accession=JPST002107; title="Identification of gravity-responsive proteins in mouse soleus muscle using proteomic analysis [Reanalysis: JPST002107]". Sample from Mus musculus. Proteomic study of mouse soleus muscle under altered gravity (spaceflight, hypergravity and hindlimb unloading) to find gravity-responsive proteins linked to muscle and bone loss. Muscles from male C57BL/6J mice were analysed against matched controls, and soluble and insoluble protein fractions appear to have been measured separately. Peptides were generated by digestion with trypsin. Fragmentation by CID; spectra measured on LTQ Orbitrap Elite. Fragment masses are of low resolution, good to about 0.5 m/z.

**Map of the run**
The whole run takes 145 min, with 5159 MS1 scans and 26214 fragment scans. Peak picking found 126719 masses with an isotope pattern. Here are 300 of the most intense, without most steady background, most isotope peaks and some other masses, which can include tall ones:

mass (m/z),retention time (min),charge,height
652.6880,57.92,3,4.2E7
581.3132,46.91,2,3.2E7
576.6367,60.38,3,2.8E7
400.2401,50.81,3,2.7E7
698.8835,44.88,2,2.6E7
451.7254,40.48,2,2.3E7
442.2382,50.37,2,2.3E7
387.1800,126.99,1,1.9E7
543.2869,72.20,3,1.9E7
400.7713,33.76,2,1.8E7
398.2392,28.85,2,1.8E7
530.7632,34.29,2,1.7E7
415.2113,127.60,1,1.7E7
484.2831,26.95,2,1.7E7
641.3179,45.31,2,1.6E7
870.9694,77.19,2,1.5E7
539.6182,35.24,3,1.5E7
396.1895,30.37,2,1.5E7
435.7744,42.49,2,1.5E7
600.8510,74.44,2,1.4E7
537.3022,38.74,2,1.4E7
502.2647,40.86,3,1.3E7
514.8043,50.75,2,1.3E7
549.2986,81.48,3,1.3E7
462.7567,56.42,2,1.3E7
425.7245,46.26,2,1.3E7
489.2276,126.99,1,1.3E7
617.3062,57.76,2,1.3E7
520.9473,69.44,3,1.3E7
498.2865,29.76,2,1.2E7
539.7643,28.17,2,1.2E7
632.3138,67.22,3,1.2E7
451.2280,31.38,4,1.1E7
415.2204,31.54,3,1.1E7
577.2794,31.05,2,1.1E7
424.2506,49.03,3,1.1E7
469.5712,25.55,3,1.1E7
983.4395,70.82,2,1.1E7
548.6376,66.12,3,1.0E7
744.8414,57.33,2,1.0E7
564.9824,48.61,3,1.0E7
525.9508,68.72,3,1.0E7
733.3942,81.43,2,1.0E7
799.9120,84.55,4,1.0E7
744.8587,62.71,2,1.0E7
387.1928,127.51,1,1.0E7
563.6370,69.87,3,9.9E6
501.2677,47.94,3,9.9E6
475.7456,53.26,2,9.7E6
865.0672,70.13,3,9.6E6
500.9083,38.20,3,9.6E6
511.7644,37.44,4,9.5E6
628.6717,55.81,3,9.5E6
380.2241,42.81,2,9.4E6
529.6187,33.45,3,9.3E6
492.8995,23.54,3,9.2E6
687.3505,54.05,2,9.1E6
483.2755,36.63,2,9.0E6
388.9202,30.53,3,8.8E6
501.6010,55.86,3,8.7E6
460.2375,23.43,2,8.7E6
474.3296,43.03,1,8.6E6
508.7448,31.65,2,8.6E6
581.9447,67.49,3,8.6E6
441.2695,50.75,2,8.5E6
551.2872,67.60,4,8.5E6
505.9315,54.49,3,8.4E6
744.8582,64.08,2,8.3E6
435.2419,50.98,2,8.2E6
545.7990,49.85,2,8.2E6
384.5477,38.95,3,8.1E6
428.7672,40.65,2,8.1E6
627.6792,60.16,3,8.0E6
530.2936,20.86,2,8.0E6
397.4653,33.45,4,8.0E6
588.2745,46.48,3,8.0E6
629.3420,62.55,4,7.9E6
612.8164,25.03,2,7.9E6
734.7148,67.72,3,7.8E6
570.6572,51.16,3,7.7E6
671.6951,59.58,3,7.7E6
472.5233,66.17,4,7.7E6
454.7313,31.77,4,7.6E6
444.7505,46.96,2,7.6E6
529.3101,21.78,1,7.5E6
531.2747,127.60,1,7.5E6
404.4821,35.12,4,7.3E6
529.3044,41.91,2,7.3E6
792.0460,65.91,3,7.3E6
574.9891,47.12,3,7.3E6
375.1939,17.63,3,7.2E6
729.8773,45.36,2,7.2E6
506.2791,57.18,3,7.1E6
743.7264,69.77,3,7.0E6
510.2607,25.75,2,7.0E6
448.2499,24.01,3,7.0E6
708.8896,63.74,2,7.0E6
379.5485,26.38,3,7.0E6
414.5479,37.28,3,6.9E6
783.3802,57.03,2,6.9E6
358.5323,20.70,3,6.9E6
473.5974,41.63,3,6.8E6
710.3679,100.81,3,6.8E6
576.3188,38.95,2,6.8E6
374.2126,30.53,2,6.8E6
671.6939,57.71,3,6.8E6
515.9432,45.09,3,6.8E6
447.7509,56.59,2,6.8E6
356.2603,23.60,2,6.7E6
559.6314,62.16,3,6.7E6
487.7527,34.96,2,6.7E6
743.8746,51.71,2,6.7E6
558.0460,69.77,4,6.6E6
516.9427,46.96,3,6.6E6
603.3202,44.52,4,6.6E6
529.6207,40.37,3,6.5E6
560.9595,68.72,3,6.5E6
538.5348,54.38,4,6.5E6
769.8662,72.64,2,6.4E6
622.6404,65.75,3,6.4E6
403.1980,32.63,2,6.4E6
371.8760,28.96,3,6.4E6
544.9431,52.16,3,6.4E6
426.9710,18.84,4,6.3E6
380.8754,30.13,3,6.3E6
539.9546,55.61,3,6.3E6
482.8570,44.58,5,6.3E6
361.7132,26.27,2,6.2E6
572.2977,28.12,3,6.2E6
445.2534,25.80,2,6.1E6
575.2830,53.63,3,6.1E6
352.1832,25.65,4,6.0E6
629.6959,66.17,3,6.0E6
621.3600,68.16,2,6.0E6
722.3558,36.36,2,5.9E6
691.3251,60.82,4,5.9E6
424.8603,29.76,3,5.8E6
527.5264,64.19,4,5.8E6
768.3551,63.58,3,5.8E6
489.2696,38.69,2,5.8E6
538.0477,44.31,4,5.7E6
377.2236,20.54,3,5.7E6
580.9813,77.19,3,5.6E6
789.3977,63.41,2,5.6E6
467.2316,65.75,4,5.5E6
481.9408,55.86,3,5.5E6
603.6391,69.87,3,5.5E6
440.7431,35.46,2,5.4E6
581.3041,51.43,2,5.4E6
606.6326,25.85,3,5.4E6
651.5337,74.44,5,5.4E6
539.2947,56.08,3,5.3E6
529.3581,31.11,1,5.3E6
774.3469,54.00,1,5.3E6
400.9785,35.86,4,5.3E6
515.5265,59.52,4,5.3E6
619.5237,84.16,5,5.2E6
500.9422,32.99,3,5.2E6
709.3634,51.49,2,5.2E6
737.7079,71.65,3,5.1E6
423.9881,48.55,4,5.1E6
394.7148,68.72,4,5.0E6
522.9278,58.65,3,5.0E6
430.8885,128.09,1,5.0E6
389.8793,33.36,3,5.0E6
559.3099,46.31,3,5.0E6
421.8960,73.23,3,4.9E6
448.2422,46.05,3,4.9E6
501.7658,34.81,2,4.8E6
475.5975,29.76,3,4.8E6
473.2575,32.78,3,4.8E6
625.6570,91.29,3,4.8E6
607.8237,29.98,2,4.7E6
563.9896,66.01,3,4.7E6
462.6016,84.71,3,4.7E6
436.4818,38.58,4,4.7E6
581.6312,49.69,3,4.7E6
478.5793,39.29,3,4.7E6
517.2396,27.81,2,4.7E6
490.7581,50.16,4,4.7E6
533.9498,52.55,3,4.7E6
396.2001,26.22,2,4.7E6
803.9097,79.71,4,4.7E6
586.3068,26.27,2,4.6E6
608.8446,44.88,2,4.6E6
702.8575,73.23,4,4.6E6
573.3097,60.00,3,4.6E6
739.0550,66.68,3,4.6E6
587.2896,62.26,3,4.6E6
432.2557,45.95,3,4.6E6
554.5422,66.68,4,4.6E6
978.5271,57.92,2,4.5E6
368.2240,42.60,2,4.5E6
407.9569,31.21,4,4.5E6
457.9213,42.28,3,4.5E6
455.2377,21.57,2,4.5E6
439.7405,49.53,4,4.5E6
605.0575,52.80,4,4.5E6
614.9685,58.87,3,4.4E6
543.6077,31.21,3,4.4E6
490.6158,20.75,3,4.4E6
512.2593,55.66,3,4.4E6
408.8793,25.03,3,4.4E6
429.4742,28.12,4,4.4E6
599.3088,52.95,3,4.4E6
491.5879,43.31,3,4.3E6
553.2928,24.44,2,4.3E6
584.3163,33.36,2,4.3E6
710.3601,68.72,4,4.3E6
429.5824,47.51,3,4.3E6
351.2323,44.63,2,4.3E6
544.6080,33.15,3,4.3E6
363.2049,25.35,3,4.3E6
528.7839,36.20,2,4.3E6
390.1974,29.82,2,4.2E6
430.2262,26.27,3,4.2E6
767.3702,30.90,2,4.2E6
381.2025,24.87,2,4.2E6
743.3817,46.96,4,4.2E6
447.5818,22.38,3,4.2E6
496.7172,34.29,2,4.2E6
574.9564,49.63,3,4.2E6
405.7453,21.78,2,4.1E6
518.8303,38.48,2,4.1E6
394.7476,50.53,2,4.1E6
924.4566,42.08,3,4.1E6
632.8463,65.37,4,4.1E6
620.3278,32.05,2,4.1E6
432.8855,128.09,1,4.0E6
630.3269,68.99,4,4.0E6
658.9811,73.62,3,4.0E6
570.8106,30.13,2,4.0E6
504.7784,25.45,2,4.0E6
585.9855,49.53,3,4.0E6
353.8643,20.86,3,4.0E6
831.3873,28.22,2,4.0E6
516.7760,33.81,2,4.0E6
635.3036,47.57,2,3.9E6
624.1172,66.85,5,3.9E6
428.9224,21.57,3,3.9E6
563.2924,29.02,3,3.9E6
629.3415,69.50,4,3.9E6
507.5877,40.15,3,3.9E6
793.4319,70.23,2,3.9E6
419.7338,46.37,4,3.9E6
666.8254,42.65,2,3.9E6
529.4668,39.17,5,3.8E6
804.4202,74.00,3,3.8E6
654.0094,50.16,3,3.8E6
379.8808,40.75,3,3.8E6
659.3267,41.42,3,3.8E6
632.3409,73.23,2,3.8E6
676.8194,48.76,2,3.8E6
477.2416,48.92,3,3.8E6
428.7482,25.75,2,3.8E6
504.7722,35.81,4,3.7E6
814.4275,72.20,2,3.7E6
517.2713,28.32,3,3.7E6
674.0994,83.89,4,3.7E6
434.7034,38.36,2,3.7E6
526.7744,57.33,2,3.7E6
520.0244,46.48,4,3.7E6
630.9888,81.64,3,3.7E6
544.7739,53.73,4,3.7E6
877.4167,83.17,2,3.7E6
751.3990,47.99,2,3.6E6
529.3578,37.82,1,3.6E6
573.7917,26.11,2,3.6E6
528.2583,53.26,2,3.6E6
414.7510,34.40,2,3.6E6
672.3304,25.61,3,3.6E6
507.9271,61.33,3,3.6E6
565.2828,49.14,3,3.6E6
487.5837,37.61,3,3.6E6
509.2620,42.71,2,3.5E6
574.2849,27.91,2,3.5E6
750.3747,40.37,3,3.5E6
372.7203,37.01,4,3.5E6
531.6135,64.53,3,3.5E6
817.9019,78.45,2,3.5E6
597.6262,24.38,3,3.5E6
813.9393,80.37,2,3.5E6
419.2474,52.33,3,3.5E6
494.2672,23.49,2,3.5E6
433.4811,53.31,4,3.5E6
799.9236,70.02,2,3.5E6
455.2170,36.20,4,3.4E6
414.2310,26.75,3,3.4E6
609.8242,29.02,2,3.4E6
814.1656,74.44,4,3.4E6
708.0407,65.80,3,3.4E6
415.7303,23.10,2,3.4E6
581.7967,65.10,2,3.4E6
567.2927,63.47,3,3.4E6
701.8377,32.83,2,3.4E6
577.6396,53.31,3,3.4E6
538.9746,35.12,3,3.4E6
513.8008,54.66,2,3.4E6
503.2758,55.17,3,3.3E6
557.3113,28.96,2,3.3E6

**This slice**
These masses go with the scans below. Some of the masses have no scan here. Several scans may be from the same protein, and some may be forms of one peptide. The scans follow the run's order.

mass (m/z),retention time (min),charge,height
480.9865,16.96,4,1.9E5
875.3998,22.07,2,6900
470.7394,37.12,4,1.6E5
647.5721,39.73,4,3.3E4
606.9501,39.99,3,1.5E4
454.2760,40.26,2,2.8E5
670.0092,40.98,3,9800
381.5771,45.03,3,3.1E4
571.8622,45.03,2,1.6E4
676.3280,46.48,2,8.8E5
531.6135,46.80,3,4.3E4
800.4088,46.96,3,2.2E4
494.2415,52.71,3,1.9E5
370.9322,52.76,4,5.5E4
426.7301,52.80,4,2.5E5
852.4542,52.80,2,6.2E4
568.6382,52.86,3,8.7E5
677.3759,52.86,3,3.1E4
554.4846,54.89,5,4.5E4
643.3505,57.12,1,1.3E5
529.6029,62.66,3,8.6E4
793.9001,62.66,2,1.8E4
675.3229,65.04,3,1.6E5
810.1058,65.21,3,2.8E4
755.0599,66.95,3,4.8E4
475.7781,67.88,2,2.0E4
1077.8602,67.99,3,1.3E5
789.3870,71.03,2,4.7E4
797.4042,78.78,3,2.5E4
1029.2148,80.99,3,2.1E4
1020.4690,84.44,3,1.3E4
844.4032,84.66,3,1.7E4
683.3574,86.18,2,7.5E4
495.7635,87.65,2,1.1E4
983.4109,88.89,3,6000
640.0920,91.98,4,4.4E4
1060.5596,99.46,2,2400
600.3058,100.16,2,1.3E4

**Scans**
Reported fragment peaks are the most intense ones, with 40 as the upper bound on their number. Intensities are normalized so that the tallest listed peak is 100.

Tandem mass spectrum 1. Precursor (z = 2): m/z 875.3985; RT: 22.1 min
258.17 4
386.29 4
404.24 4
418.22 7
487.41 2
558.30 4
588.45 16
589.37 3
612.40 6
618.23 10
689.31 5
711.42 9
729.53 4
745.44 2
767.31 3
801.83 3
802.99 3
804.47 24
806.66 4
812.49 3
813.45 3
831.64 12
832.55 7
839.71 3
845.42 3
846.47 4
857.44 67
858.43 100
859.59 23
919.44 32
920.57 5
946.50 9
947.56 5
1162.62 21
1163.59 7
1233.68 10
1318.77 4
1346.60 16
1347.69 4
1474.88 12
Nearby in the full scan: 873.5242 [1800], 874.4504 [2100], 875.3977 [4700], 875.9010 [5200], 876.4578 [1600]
Match: SSSRAEAN(deam)DQDAIQEK
Estimated confidence: 98%
Fragment annotation: 258.17 y2-H2O; 386.29 y3-H2O; 404.24 y3; 418.22 b4; 588.45 y5; 589.37 y5 iso1; 618.23 b6; 689.31 b7; 804.47 b8; 831.64 y7; 832.55 y7 iso1; 919.44 b9; 920.57 b9 iso1; 946.50 y8; 947.56 y8 iso1; 1162.62 b11; 1163.59 b11 iso1; 1233.68 b12; 1318.77 a13; 1346.60 b13; 1347.69 b13 iso1; 1474.88 b14

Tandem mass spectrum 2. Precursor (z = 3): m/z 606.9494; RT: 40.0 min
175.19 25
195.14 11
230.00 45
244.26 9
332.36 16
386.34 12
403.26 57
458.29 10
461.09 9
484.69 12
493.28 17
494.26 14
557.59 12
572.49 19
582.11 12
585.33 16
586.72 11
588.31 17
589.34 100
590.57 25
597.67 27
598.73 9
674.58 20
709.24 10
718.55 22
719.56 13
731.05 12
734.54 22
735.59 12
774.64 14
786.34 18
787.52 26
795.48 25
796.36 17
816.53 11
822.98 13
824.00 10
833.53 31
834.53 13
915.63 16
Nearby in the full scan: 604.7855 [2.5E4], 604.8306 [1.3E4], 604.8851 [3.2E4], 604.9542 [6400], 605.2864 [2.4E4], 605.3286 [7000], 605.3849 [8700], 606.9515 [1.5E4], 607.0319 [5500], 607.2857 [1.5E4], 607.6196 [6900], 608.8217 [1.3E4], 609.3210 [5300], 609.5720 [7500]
Match: TQSKPEDEADEWAR(cit)R
Estimated confidence: 90%
Fragment annotation: 175.19 y1; 230.00 b2; 332.36 y2; 386.34 y3-NH3; 403.26 y3; 458.29 b8++; 589.34 y4; 709.24 b12++; 718.55 y5; 719.56 y5 iso1; 786.34 b7; 795.48 y13++; 822.98 b14++; 833.53 y6; 834.53 y6 iso1; 915.63 b8

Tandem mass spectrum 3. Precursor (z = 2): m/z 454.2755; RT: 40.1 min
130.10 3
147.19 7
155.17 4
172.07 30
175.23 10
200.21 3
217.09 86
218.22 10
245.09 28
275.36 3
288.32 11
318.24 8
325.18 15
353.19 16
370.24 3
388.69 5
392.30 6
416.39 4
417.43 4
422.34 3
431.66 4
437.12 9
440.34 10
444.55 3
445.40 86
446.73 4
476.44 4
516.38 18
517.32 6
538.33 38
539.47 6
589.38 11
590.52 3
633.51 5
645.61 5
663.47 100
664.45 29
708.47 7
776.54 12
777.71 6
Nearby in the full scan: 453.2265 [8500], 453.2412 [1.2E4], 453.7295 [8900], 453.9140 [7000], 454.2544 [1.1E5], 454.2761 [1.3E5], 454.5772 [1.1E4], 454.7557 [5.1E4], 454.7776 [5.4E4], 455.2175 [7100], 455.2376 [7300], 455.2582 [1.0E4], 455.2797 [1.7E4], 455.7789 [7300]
Match: MIFAGIKK
Estimated confidence: 99%
Fragment annotation: 130.10 y1-NH3; 147.19 y1; 217.09 a2; 245.09 b2; 275.36 y2; 370.24 y3-H2O; 392.30 b3; 516.38 y5; 517.32 y5 iso1; 633.51 b6; 663.47 y6; 664.45 y6 iso1; 776.54 y7; 777.71 y7 iso1

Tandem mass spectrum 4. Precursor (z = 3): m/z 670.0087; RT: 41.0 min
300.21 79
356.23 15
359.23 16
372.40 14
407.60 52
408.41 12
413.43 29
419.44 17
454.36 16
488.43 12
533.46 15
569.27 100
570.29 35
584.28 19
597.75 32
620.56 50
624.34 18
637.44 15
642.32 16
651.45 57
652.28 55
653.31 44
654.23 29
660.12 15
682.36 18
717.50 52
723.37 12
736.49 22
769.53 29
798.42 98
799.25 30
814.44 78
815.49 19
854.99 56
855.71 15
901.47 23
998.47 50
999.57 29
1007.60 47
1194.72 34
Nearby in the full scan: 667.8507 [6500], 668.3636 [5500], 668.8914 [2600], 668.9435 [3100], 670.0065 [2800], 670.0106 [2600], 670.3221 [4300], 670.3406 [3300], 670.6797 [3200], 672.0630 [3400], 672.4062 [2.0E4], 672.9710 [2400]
Match: DALLGSNPNKPSPPSSPSSR
Estimated confidence: 90%
Fragment annotation: 300.21 b3; 359.23 y7++; 413.43 b4; 533.46 y5; 597.75 b12++; 620.56 y6; 637.44 b13-H2O++; 717.50 y7; 798.42 y16++; 814.44 y8; 815.49 y8 iso1; 854.99 y17++; 901.47 y9; 998.47 y10; 999.57 y10 iso1; 1194.72 b12

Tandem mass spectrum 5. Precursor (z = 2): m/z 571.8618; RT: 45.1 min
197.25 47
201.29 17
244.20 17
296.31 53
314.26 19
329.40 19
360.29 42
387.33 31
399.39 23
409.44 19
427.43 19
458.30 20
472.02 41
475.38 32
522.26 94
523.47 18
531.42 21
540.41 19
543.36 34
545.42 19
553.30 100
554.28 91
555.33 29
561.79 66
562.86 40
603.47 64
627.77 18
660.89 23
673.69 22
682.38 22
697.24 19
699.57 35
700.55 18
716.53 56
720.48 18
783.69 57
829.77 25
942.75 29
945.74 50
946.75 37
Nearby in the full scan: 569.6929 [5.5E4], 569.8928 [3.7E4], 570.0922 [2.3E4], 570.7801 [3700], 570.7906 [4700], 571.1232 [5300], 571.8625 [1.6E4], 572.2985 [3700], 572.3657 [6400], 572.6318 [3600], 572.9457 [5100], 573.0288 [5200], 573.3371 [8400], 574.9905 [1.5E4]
Match: VTLLIKDVNK
Estimated confidence: 99%
Fragment annotation: 201.29 b2; 244.20 y2-NH3; 296.31 b3-H2O; 314.26 b3; 360.29 y3; 399.39 a4; 409.44 b4-H2O; 427.43 b4; 458.30 y4-NH3; 472.02 y8++; 475.38 y4; 540.41 b5; 603.47 y5; 716.53 y6; 783.69 b7; 829.77 y7; 942.75 y8

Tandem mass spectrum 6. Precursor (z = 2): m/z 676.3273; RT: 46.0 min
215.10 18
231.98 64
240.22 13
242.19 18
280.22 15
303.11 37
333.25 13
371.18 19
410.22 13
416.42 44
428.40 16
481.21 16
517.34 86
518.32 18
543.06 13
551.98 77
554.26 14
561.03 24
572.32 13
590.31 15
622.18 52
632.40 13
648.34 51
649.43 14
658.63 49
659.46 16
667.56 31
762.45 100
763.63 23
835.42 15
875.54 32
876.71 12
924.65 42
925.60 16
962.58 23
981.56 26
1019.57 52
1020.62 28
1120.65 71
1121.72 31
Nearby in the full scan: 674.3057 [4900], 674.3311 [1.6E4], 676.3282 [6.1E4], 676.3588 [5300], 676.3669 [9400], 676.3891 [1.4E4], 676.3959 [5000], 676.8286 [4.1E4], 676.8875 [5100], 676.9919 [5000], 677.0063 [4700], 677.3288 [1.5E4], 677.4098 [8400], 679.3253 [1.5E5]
Match: AC(cam)TGSLNMTLQR
Estimated confidence: 99%
Fragment annotation: 215.10 b2-NH3; 231.98 b2; 303.11 y2; 333.25 b3; 416.42 y3; 517.34 y4; 518.32 y4 iso1; 561.03 y10++; 572.32 b6-H2O; 590.31 b6; 648.34 y5; 649.43 y5 iso1; 667.56 prec-H2O++; 762.45 y6; 763.63 y6 iso1; 835.42 b8; 875.54 y7; 876.71 y7 iso1; 962.58 y8; 1019.57 y9; 1020.62 y9 iso1; 1120.65 y10; 1121.72 y10 iso1

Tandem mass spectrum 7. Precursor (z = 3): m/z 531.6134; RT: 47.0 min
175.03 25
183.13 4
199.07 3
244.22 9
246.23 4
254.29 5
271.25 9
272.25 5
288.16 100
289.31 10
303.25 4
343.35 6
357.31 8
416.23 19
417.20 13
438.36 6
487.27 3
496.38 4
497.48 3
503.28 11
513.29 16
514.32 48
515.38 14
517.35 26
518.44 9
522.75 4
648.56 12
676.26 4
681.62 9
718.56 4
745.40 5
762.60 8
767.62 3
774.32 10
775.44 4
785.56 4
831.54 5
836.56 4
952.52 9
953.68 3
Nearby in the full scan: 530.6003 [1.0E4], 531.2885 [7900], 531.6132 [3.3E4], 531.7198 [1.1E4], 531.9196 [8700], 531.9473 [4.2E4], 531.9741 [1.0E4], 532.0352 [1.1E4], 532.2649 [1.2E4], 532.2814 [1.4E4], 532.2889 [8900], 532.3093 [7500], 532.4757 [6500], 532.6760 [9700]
Relative to scan 6, this peptide measures about 241.18 Da heavier. The peaks in common include scan 6's y2, y3, y4, y5 and y6. Shifted by that mass: that scan's b6 to 831.54 (b8 here).
Match: IKAC(cam)TGSLNMTLQR
Estimated confidence: 99%
Fragment annotation: 175.03 y1; 303.25 y2; 416.23 y3; 438.36 y7++; 517.35 y4; 518.44 y4 iso1; 648.56 y5; 676.26 y12++; 718.56 b7; 745.40 y6-NH3; 762.60 y6; 831.54 b8

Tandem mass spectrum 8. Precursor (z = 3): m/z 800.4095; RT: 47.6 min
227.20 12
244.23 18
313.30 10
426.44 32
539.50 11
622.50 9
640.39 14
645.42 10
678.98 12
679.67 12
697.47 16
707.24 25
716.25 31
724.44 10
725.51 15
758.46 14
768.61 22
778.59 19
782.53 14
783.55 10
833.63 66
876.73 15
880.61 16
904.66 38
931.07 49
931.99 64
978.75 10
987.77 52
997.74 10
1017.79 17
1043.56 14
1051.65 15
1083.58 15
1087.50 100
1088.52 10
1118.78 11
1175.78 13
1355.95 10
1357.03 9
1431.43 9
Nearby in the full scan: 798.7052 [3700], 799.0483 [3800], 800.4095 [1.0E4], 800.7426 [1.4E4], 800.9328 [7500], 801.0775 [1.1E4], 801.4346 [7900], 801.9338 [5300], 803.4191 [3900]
Match: ILAQITGTEHLTESENDNTK(cam)K
Estimated confidence: 20%
Lower-ranked matches: ILAQITGTEH(cam)LTESENDNTKK (prob. 5%)
Fragment annotation, assuming the first: 227.20 b2; 426.44 b4; 539.50 b5; 622.50 b6-H2O; 640.39 b6; 645.42 y5-NH3; 697.47 b7; 758.46 y6-H2O; 880.61 y15++; 931.07 y16++; 978.75 y17-H2O++; 987.77 y17++; 1051.65 y18++; 1087.50 y19++

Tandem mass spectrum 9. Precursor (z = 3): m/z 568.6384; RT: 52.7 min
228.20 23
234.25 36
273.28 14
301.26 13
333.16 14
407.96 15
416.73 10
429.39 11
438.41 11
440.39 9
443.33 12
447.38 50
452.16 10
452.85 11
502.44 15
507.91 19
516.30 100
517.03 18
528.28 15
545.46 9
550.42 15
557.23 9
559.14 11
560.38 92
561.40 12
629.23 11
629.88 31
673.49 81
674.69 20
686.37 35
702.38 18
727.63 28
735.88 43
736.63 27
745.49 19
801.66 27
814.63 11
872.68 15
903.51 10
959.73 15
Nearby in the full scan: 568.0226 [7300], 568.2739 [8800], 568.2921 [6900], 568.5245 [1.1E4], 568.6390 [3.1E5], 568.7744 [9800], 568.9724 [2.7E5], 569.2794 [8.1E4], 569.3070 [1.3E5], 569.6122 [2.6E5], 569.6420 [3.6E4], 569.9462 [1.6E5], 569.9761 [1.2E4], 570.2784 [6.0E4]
Match: NWHHGLSAQILNVKS
Estimated confidence: 99%
Fragment annotation: 234.25 y2; 273.28 a2; 301.26 b2; 407.96 b7-H2O++; 416.73 b7++; 429.39 y4-H2O; 438.41 b3; 443.33 b8-H2O++; 447.38 y4; 516.30 b9++; 560.38 y5; 561.40 y5 iso1; 673.49 y6; 674.69 y6 iso1; 686.37 b12++; 702.38 y13++; 735.88 b13++; 745.49 b6; 801.66 y7; 872.68 y8; 903.51 b8; 959.73 y9

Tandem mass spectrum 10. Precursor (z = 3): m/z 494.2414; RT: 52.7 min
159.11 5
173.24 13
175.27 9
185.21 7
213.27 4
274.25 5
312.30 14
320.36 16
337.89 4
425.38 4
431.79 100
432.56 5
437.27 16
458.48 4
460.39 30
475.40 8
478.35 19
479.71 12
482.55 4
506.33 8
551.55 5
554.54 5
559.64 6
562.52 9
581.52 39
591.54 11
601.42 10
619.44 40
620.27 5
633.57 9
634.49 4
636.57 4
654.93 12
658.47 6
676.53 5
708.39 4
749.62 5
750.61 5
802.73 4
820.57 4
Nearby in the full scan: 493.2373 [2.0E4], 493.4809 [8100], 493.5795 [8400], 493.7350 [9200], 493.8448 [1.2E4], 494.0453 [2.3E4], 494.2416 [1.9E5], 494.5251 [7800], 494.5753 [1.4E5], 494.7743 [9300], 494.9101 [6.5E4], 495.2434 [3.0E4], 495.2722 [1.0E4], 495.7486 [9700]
Match: GDFWLGNEHIHR
Estimated confidence: 99%
Fragment annotation: 159.11 Imm-W; 173.24 b2; 175.27 y1; 213.27 y3++; 312.30 y2; 425.38 y3; 431.79 y7++; 437.27 y10+++; 460.39 b8++; 478.35 a4; 506.33 b4; 562.52 y4; 581.52 y9++; 601.42 b5-H2O; 619.44 b5; 620.27 b5 iso1; 654.93 y10++; 658.47 b6-H2O; 676.53 b6

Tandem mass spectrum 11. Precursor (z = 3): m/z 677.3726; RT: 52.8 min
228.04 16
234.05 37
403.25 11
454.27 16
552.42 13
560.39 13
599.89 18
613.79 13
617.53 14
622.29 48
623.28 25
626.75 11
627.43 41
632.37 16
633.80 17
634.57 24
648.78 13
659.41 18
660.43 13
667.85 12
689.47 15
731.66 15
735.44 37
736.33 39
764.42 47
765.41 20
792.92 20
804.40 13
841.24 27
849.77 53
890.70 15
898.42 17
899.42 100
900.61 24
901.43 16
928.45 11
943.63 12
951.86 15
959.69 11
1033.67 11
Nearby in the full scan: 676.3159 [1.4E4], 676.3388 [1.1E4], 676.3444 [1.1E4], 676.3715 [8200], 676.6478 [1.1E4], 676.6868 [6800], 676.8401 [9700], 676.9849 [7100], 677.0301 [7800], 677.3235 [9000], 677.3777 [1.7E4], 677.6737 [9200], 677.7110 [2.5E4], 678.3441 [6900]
Relative to scan 9, the neutral mass is about 326.20 Da heavier. The peaks in common include scan 9's y2, y5 and y9. Shifted by that mass, divided by the ion's charge: scan 9's b2 to 627.43 (b4 here), b3 to 764.42 (b5 here), b12++ to 849.77 (b14++ here), b13++ to 899.42 (b15++ here).
Match: (cam)-LRNWHHGLSAQILNVKS
Estimated confidence: 70%
Fragment annotation: 234.05 y2; 560.39 y5; 599.89 b15+++; 627.43 b4; 633.80 y12++; 736.33 b12++; 764.42 b5; 765.41 b5 iso1; 792.92 b13++; 849.77 b14++; 899.42 b15++; 959.69 y9

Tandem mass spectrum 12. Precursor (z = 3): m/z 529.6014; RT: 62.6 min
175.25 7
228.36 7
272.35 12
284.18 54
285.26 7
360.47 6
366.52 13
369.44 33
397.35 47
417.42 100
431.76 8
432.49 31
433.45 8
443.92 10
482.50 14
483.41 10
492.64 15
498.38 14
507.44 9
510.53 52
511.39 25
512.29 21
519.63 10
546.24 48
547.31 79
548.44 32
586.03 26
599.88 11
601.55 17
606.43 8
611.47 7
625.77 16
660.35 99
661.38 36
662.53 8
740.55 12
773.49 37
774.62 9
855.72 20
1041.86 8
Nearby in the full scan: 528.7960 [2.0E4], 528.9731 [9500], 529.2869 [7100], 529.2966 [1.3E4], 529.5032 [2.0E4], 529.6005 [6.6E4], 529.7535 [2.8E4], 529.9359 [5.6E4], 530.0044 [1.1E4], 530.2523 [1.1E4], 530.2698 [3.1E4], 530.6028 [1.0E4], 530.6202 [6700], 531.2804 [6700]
Match: LRVELEDWEGNAR
Estimated confidence: 99%
Fragment annotation: 175.25 y1; 228.36 y2-H2O; 360.47 y3; 369.44 b3; 417.42 y4; 498.38 b4; 546.24 y5; 586.03 b9++; 611.47 b5; 740.55 b6; 855.72 b7; 1041.86 b8

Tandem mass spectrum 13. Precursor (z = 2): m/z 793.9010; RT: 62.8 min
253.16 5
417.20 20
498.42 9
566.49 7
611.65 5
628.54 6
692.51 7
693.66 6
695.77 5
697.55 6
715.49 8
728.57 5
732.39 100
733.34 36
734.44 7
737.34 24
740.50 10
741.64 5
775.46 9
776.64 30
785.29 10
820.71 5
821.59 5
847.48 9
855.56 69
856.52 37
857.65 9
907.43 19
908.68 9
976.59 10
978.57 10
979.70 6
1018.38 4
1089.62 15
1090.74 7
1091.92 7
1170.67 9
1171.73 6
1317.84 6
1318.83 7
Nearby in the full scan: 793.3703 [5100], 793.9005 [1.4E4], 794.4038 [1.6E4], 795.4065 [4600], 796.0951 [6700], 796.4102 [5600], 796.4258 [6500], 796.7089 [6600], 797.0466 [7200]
Same neutral mass as scan 12, in a different charge state and at about the same time. The peaks in common include that scan's b4, b5, b6, b7 and y4.
Match: LRVELEDWEGNAR
Estimated confidence: 99%
Fragment annotation: 253.16 b2-NH3; 417.20 y4; 498.42 b4; 611.65 b5; 715.49 y6-NH3; 728.57 y12-H2O++; 732.39 y6; 733.34 y6 iso1; 737.34 y12++; 740.50 b6; 741.64 b6 iso1; 785.29 prec-H2O++; 847.48 y7; 855.56 b7; 856.52 b7 iso1; 976.59 y8; 1089.62 y9; 1090.74 y9 iso1; 1170.67 b9; 1171.73 b9 iso1; 1317.84 y11

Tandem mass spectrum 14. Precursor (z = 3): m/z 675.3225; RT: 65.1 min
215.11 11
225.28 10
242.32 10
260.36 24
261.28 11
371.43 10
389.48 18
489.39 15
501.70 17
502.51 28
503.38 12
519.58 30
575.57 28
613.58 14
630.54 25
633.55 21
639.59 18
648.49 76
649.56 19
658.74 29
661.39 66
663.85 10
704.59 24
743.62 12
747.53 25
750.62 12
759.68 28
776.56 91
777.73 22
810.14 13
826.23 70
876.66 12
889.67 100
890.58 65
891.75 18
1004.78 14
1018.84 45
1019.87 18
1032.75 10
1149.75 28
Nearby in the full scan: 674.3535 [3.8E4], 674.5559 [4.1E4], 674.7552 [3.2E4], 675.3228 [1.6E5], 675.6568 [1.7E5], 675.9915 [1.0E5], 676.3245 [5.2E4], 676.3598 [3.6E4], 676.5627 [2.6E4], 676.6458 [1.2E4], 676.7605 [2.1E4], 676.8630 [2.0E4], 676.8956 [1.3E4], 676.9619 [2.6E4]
Match: (carb)-AMKDEEKMELQEMQLK
Estimated confidence: 45%
Lower-ranked matches: AMK(carb)DEEKMELQEMQLK (prob. 20%); AMKDEEK(carb)MELQEMQLK (prob. 20%)
Fragment annotation, assuming the first: 242.32 y2-H2O; 260.36 y2; 371.43 y3-NH3; 489.39 b4; 519.58 y4; 575.57 y9++; 630.54 y5-H2O or y10-H2O++; 639.59 y10++; 648.49 y5; 649.56 y5 iso1; 747.53 b6; 776.56 y6; 777.73 y6 iso1; 810.14 b13-H2O++; 826.23 y13++; 889.67 y7; 890.58 y7 iso1; 1018.84 y8; 1019.87 y8 iso1; 1149.75 y9

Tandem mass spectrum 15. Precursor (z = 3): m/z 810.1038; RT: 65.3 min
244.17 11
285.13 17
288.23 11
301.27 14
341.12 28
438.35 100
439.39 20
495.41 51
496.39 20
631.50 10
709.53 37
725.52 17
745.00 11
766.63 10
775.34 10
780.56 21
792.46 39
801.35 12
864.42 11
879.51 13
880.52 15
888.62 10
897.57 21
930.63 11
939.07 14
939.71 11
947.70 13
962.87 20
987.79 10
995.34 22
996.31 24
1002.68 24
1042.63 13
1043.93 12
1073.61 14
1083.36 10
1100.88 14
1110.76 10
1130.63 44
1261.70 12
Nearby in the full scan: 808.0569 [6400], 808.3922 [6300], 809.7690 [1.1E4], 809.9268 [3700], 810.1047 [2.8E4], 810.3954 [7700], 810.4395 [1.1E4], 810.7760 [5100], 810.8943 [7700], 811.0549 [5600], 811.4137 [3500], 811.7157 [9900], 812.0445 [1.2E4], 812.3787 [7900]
Match: KVFEGETVK(cm)LEC(cam)QISAIPPPK
Estimated confidence: 25%
Fragment annotation: 244.17 y2; 341.12 y3; 438.35 y4; 439.39 y4 iso1; 709.53 y7; 930.63 b16-H2O++; 939.71 b16++; 962.87 y17++; 996.31 b17++; 1110.76 y10

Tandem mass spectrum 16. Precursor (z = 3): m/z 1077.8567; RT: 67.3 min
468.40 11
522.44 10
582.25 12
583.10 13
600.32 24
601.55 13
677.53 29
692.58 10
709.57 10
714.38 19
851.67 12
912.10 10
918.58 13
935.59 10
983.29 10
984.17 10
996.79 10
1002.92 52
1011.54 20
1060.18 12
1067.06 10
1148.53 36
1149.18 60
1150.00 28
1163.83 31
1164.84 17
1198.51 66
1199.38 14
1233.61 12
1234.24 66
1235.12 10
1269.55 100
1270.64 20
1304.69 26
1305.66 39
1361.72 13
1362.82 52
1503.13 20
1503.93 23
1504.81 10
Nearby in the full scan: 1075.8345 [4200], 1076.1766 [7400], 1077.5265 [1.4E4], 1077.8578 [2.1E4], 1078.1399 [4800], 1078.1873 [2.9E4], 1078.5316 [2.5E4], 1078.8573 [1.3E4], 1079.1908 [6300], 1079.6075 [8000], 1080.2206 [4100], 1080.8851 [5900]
Match: LLGPQNAAAVFQAQN(deam)SDVQDSPQHNPEQAR
Estimated confidence: 35%
Lower-ranked matches: LLGPQNAAAVFQAQNSDVQ(deam)DSPQHNPEQAR (prob. 20%); LLGPQNAAAVFQAQNSDVQDSPQ(deam)HNPEQAR (prob. 10%); LLGPQNAAAVFQAQ(deam)NSDVQDSPQHNPEQAR (prob. 5%)
Fragment annotation, assuming the first: 468.40 b10++; 582.25 y5-H2O or y10++; 600.32 y5; 677.53 b7-NH3; 714.38 y6; 851.67 y7; 912.10 y16++; 918.58 b10-NH3; 935.59 b10; 1011.54 y18++; 1149.18 y20++; 1163.83 y10; 1164.84 y10 iso1; 1198.51 y21++; 1234.24 y22++; 1269.55 y23++; 1503.13 y28++

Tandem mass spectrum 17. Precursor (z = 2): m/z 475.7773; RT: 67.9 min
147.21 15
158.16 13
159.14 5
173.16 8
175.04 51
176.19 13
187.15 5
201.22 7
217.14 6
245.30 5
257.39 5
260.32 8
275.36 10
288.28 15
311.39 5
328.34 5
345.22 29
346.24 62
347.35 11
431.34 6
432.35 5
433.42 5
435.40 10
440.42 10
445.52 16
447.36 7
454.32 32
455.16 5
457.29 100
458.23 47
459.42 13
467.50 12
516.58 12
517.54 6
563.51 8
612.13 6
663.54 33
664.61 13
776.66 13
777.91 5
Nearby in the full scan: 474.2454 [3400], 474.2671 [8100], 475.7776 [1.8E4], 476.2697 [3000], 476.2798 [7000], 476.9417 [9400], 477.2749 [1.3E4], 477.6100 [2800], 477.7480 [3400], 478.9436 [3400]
Relative to scan 3, the neutral mass is about 43.00 Da heavier. Shared peaks include that scan's y2, y5, y6 and y7. Moved by the same mass: that scan's b2 to 288.28, b3 to 435.40.
Match: (carb)-MIFAGIKK
Estimated confidence: 85%
Fragment annotation: 147.21 y1 or a1; 175.04 b1; 257.39 y2-H2O; 260.32 a2; 275.36 y2; 288.28 b2; 435.40 b3; 445.52 y4; 516.58 y5; 563.51 b5; 663.54 y6; 664.61 y6 iso1; 776.66 y7

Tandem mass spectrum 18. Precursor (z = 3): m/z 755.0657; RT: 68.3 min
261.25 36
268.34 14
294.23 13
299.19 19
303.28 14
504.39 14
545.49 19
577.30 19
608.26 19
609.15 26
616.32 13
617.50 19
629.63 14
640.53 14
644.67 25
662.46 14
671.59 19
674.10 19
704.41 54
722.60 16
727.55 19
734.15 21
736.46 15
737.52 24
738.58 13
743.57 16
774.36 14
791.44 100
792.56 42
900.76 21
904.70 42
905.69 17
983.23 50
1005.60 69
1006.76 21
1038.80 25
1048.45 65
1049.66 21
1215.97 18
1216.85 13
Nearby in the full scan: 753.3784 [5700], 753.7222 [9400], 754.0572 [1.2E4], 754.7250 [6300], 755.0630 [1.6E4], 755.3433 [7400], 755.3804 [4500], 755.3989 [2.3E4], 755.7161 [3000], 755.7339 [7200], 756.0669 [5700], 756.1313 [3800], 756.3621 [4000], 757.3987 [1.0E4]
Match: (cam)-LQGGKDFNMPLTISSLKDGGK
Estimated confidence: 65%
Fragment annotation: 261.25 y3; 299.19 b2; 504.39 y5; 608.26 y12++; 617.50 y6; 671.59 b12-H2O++; 674.10 y13++; 704.41 y7; 774.36 y8-NH3; 791.44 y8; 792.56 y8 iso1; 904.70 y9; 905.69 y9 iso1; 983.23 y19++; 1005.60 y10; 1006.76 y10 iso1; 1048.45 b9; 1215.97 y12; 1216.85 y12 iso1

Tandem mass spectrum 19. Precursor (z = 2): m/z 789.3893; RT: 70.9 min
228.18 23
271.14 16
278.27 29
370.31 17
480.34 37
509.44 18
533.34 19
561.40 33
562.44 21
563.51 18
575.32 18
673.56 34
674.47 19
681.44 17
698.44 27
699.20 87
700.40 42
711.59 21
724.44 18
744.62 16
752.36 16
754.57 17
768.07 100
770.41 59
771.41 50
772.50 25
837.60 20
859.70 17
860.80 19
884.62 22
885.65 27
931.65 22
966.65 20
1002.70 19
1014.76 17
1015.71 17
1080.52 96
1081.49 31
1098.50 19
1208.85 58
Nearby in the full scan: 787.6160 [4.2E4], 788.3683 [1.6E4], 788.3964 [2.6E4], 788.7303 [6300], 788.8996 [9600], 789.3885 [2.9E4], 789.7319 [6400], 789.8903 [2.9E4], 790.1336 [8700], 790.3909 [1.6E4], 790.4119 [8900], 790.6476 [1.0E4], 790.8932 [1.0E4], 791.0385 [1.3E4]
Match: (carb)-LNVKNEELDAMMK
Estimated confidence: 85%
Fragment annotation: 271.14 b2; 278.27 y2; 370.31 b3; 480.34 y4; 711.59 y12++; 724.44 b6-NH3; 837.60 y7; 966.65 y8 or b8-NH3; 1080.52 y9; 1081.49 y9 iso1; 1098.50 b9; 1208.85 y10

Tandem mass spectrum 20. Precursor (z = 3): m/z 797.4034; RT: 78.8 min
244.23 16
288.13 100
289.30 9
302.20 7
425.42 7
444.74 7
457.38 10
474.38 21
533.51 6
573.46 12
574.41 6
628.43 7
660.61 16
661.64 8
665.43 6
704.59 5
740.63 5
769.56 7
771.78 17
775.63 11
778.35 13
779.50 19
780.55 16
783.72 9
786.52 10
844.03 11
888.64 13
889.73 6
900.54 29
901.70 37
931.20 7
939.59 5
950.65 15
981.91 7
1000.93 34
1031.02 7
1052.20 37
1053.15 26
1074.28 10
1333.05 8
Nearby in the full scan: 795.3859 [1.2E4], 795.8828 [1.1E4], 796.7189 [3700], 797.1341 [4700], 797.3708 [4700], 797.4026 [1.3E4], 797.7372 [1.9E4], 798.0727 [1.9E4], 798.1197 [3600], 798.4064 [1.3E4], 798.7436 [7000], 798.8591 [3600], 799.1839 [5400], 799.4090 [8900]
Match: (carb)-EAFTVIDQNRDGIIDKEDLR
Estimated confidence: 85%
Fragment annotation: 244.23 b2; 288.13 y2; 474.38 b4-H2O or b8++; 573.46 b5-H2O; 574.41 b5-H2O iso1; 660.61 y5; 661.64 y5 iso1; 665.43 y11++; 704.59 b6; 775.63 y6; 786.52 y13++; 844.03 y14++; 888.64 y7; 889.73 y7 iso1; 900.54 y15++; 1000.93 y17++; 1052.20 b18++; 1074.28 y18++

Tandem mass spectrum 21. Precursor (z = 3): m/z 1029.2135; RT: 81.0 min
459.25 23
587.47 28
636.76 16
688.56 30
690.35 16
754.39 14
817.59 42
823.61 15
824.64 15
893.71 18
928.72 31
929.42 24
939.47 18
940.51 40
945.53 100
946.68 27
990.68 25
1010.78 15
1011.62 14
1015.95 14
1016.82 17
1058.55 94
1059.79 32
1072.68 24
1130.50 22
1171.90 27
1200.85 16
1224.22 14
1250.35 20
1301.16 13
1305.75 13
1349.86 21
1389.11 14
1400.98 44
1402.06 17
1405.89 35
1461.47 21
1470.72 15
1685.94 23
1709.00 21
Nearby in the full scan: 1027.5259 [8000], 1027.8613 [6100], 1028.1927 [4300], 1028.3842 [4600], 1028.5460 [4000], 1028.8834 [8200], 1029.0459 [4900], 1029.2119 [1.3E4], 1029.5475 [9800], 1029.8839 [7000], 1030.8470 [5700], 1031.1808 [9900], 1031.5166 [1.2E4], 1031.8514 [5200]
Match: LLQLKSEEMQTVQQEQILQETQALQK at M+1
Estimated confidence: 50%
Lower-ranked matches: LLQLKSEEMQTVQQEQ(deam)ILQETQALQK (prob. 15%); LLQLKSEEMQTVQ(deam)QEQILQETQALQK (prob. 10%); LLQLKSEEMQTVQQ(deam)EQILQETQALQK (prob. 10%)
Fragment annotation, assuming the first: 459.25 y4; 587.47 y5; 688.56 y6; 817.59 y7; 893.71 b15++; 945.53 y8; 946.68 y8 iso1; 1058.55 y9; 1072.68 b9 or y18++; 1171.90 y10; 1200.85 b10; 1400.98 b12; 1402.06 b12 iso1; 1405.89 b24++

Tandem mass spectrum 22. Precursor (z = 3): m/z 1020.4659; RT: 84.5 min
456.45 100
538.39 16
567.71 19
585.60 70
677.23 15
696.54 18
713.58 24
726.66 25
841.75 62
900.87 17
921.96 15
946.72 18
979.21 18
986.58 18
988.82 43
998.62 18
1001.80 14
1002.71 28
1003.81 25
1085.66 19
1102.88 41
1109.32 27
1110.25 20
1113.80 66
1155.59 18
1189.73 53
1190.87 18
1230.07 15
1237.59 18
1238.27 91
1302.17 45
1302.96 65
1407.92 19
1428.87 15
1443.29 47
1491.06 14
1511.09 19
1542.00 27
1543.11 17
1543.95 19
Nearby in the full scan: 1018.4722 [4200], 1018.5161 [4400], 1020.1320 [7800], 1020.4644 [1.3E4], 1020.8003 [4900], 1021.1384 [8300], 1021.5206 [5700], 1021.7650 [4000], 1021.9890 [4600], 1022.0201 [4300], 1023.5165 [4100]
Match: DHGEVGMEEEPFALGAEASNFQQEPIAR at M+1
Estimated confidence: 85%
Fragment annotation: 456.45 y4; 538.39 b5; 567.71 y5-H2O or a6; 585.60 y5; 713.58 y6; 726.66 b7; 841.75 y7; 979.21 b19++; 988.82 y8; 1085.66 a10 or y9-NH3; 1102.88 y9; 1113.80 b10; 1189.73 y10; 1190.87 y10 iso1; 1428.87 b13; 1542.00 b14; 1543.11 b14 iso1

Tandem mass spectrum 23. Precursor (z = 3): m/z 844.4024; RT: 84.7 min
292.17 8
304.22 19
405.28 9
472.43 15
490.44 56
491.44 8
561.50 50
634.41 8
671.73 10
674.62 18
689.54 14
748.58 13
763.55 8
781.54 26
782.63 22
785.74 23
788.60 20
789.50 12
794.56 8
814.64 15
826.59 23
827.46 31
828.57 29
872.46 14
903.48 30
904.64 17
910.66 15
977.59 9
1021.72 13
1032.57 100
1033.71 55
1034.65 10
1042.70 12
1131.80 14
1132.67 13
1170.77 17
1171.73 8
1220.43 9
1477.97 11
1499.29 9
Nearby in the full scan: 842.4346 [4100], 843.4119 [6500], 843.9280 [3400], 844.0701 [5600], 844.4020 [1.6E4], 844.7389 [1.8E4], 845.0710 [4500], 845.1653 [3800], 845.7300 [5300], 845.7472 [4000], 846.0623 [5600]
Match: DKLDKYFMEQTVEDNLAWER at M+1
Estimated confidence: 55%
Lower-ranked matches: DKLDKYFMEQ(deam)TVEDNLAWER (prob. 20%)
Fragment annotation, assuming the first: 304.22 y2; 472.43 b4; 490.44 y3; 491.44 y3 iso1; 561.50 y4; 674.62 y5; 763.55 b6; 788.60 y6; 789.50 y6 iso1; 814.64 b13++; 903.48 y7; 904.64 y7 iso1; 910.66 b7; 1032.57 y8; 1033.71 y8 iso1; 1131.80 y9; 1170.77 b9; 1171.73 b9 iso1

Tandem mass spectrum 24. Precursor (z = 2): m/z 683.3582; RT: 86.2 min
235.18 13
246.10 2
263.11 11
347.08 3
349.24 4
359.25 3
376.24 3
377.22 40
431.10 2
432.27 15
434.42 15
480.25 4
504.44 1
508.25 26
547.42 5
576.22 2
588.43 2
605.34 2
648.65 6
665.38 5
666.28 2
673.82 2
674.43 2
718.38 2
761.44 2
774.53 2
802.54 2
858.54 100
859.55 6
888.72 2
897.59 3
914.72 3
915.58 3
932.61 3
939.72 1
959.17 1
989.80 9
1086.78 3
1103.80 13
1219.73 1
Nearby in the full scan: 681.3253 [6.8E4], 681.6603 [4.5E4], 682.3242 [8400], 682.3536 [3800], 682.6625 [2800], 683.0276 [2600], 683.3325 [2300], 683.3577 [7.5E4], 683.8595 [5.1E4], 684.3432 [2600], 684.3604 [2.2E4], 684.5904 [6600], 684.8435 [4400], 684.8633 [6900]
Match: DFNMPLTISSLK
Estimated confidence: 99%
Fragment annotation: 235.18 a2; 246.10 b2-NH3; 263.11 b2; 347.08 y3; 349.24 a3; 359.25 b3-H2O; 377.22 b3; 434.42 y4; 480.25 a4; 508.25 b4; 547.42 y5; 605.34 b5; 648.65 y6; 674.43 prec-H2O++; 718.38 b6; 761.44 y7; 858.54 y8; 859.55 y8 iso1; 932.61 b8; 989.80 y9; 1086.78 y10-NH3; 1103.80 y10; 1219.73 b11

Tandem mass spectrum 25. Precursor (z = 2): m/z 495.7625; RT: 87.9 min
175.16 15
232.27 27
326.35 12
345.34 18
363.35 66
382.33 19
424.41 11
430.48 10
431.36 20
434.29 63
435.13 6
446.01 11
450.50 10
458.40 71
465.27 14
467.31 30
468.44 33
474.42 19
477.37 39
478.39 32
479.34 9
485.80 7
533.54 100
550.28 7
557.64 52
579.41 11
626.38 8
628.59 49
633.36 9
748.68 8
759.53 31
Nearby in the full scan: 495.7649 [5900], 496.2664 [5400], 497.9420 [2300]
Match: (carb)-GPFLVAMGR
Estimated confidence: 90%
Fragment annotation: 175.16 y1; 232.27 y2; 345.34 b3; 363.35 y3; 434.29 y4; 435.13 y4 iso1; 446.01 y8++; 458.40 b4; 533.54 y5; 557.64 b5; 628.59 b6; 759.53 b7

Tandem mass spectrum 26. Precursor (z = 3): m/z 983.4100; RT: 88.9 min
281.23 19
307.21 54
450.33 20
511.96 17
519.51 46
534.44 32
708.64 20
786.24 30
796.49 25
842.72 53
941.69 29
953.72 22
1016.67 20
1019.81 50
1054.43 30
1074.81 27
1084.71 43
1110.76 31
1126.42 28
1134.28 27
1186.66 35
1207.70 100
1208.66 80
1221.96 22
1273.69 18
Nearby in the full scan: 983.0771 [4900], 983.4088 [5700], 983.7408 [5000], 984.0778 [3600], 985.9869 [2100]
Match: C(cam)NQMFTEGEEMYLQ(deam)GSTVWHPDC(cam)K
Estimated confidence: 65%
Lower-ranked matches: C(cam)NQMFTEGEEMYLQGSTVWHPDC(cam)K at M+1 (prob. 20%)
Fragment annotation, assuming the first: 307.21 y2; 519.51 y4; 534.44 b4; 796.49 y13++; 842.72 y6; 941.69 y7; 1019.81 y17++; 1186.66 y10; 1273.69 y21++

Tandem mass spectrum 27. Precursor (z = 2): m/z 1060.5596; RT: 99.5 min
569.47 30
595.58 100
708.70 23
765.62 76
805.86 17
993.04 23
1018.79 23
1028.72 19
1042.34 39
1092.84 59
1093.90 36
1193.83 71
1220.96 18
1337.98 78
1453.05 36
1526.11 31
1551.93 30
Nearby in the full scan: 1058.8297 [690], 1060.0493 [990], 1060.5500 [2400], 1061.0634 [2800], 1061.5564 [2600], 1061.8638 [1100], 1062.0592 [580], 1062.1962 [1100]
Match: GLLDGLVN(deam)GSTPMVGIPEPPR
Estimated confidence: 80%
Fragment annotation: 569.47 b6; 595.58 y5; 708.70 y6; 765.62 y7; 1028.72 b11; 1092.84 y10; 1093.90 y10 iso1; 1193.83 y11; 1337.98 y13; 1453.05 y14; 1526.11 b16; 1551.93 y15

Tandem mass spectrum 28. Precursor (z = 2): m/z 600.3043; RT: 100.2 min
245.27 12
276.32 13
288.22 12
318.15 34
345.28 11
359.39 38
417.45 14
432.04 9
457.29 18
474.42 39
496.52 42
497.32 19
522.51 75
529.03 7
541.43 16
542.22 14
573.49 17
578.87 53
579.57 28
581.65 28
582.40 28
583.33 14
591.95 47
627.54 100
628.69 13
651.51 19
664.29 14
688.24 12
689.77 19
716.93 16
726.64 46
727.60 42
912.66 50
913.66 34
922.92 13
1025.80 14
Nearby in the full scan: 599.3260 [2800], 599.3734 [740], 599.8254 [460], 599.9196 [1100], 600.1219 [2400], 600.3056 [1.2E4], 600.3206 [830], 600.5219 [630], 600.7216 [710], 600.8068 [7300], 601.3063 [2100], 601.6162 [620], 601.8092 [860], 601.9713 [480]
Match: (carb)-IMGEVMHALR
Estimated confidence: 85%
Fragment annotation: 288.22 b2 or y2; 345.28 b3; 359.39 y3; 474.42 b4; 496.52 y4; 522.51 y9++; 573.49 b5; 627.54 y5; 628.69 y5 iso1; 726.64 y6; 912.66 y8; 913.66 y8 iso1; 1025.80 b9

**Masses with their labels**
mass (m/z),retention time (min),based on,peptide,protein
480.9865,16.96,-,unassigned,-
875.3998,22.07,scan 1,SSSRAEAN(deam)DQDAIQEK,Myot
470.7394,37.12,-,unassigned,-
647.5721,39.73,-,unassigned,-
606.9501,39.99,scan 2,TQSKPEDEADEWAR(cit)R,Ldb3
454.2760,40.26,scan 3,MIFAGIKK,Cycs (or a close relative)
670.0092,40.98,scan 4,DALLGSNPNKPSPPSSPSSR,Myom1
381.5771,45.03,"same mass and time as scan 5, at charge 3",VTLLIKDVNK,Myot
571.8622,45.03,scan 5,VTLLIKDVNK,Myot
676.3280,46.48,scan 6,AC(cam)TGSLNMTLQR,Pdlim5
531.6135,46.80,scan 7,IKAC(cam)TGSLNMTLQR,Pdlim5
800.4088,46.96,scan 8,ILAQITGTEHLTESENDNTK(cam)K (only a guess),"Pdlim5, if the peptide is right"
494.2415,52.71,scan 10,GDFWLGNEHIHR,Angptl7
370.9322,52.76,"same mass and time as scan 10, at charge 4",GDFWLGNEHIHR,Angptl7
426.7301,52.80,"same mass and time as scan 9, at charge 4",NWHHGLSAQILNVKS,Ldb3
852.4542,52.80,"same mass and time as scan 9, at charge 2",NWHHGLSAQILNVKS,Ldb3
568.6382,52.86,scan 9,NWHHGLSAQILNVKS,Ldb3
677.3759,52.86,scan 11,(cam)-LRNWHHGLSAQILNVKS (uncertain),"Ldb3, if the peptide is right"
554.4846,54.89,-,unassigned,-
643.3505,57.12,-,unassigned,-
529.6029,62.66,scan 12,LRVELEDWEGNAR,Angptl7
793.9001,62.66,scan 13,LRVELEDWEGNAR,Angptl7
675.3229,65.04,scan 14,(carb)-AMKDEEKMELQEMQLK (site uncertain),Tpm2
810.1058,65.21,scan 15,KVFEGETVK(cm)LEC(cam)QISAIPPPK (only a guess),"Myot, if the peptide is right"
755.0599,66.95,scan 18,(cam)-LQGGKDFNMPLTISSLKDGGK (uncertain),"Pdlim5, if the peptide is right"
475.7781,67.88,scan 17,(carb)-MIFAGIKK,Cycs (or a close relative)
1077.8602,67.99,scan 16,LLGPQNAAAVFQAQN(deam)SDVQDSPQHNPEQAR (only a guess),"Myot, if the peptide is right"
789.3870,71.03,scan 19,(carb)-LNVKNEELDAMMK,Myl11
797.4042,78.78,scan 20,(carb)-EAFTVIDQNRDGIIDKEDLR,Myl11
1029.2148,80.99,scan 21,LLQLKSEEMQTVQQEQILQETQALQK at M+1 (modification uncertain),Plec
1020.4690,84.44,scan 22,DHGEVGMEEEPFALGAEASNFQQEPIAR at M+1,Synpo
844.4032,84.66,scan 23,DKLDKYFMEQTVEDNLAWER at M+1 (uncertain),"Myom2, if the peptide is right"
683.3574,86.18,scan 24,DFNMPLTISSLK,Pdlim5
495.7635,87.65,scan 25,(carb)-GPFLVAMGR,Ldb3
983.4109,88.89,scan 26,C(cam)NQMFTEGEEMYLQ(deam)GSTVWHPDC(cam)K (uncertain),"Ablim1, if the peptide is right"
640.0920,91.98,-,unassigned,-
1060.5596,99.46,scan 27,GLLDGLVN(deam)GSTPMVGIPEPPR (uncertain),"Synpo2l, if the peptide is right"
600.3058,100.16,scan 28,(carb)-IMGEVMHALR,Ldb3

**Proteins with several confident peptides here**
- Scans 1 and 5: 2 peptides of Myotilin (Myot, Q9JIF9). These scans cover residues 229-244 and 404-413 of its 496 residues. Scans 15 and 16 may belong here too.
- Scans 2, 25 and 28: 3 peptides of LIM domain-binding protein 3 (Ldb3, Q9JKS4). These scans cover residues 249-263, 556-564 and 613-622 of its 723 residues.
- Scans 6, 7 and 24: 3 peptides of PDZ and LIM domain 5 (Pdlim5, Q9CRA2). These scans cover residues 23-34 and 70-83 of its 214 residues. Scans 8 and 18 may belong here too.
- Scans 10, 12 and 13: 2 peptides of Angiopoietin-related protein 7 (Angptl7, Q8R1Q3). These scans cover residues 191-202 and 210-222 of its 337 residues.
- Scans 19 and 20: 2 peptides of Myosin regulatory light chain 11 (Myl11, P97457). These scans cover residues 32-51 and 60-72 of its 169 residues.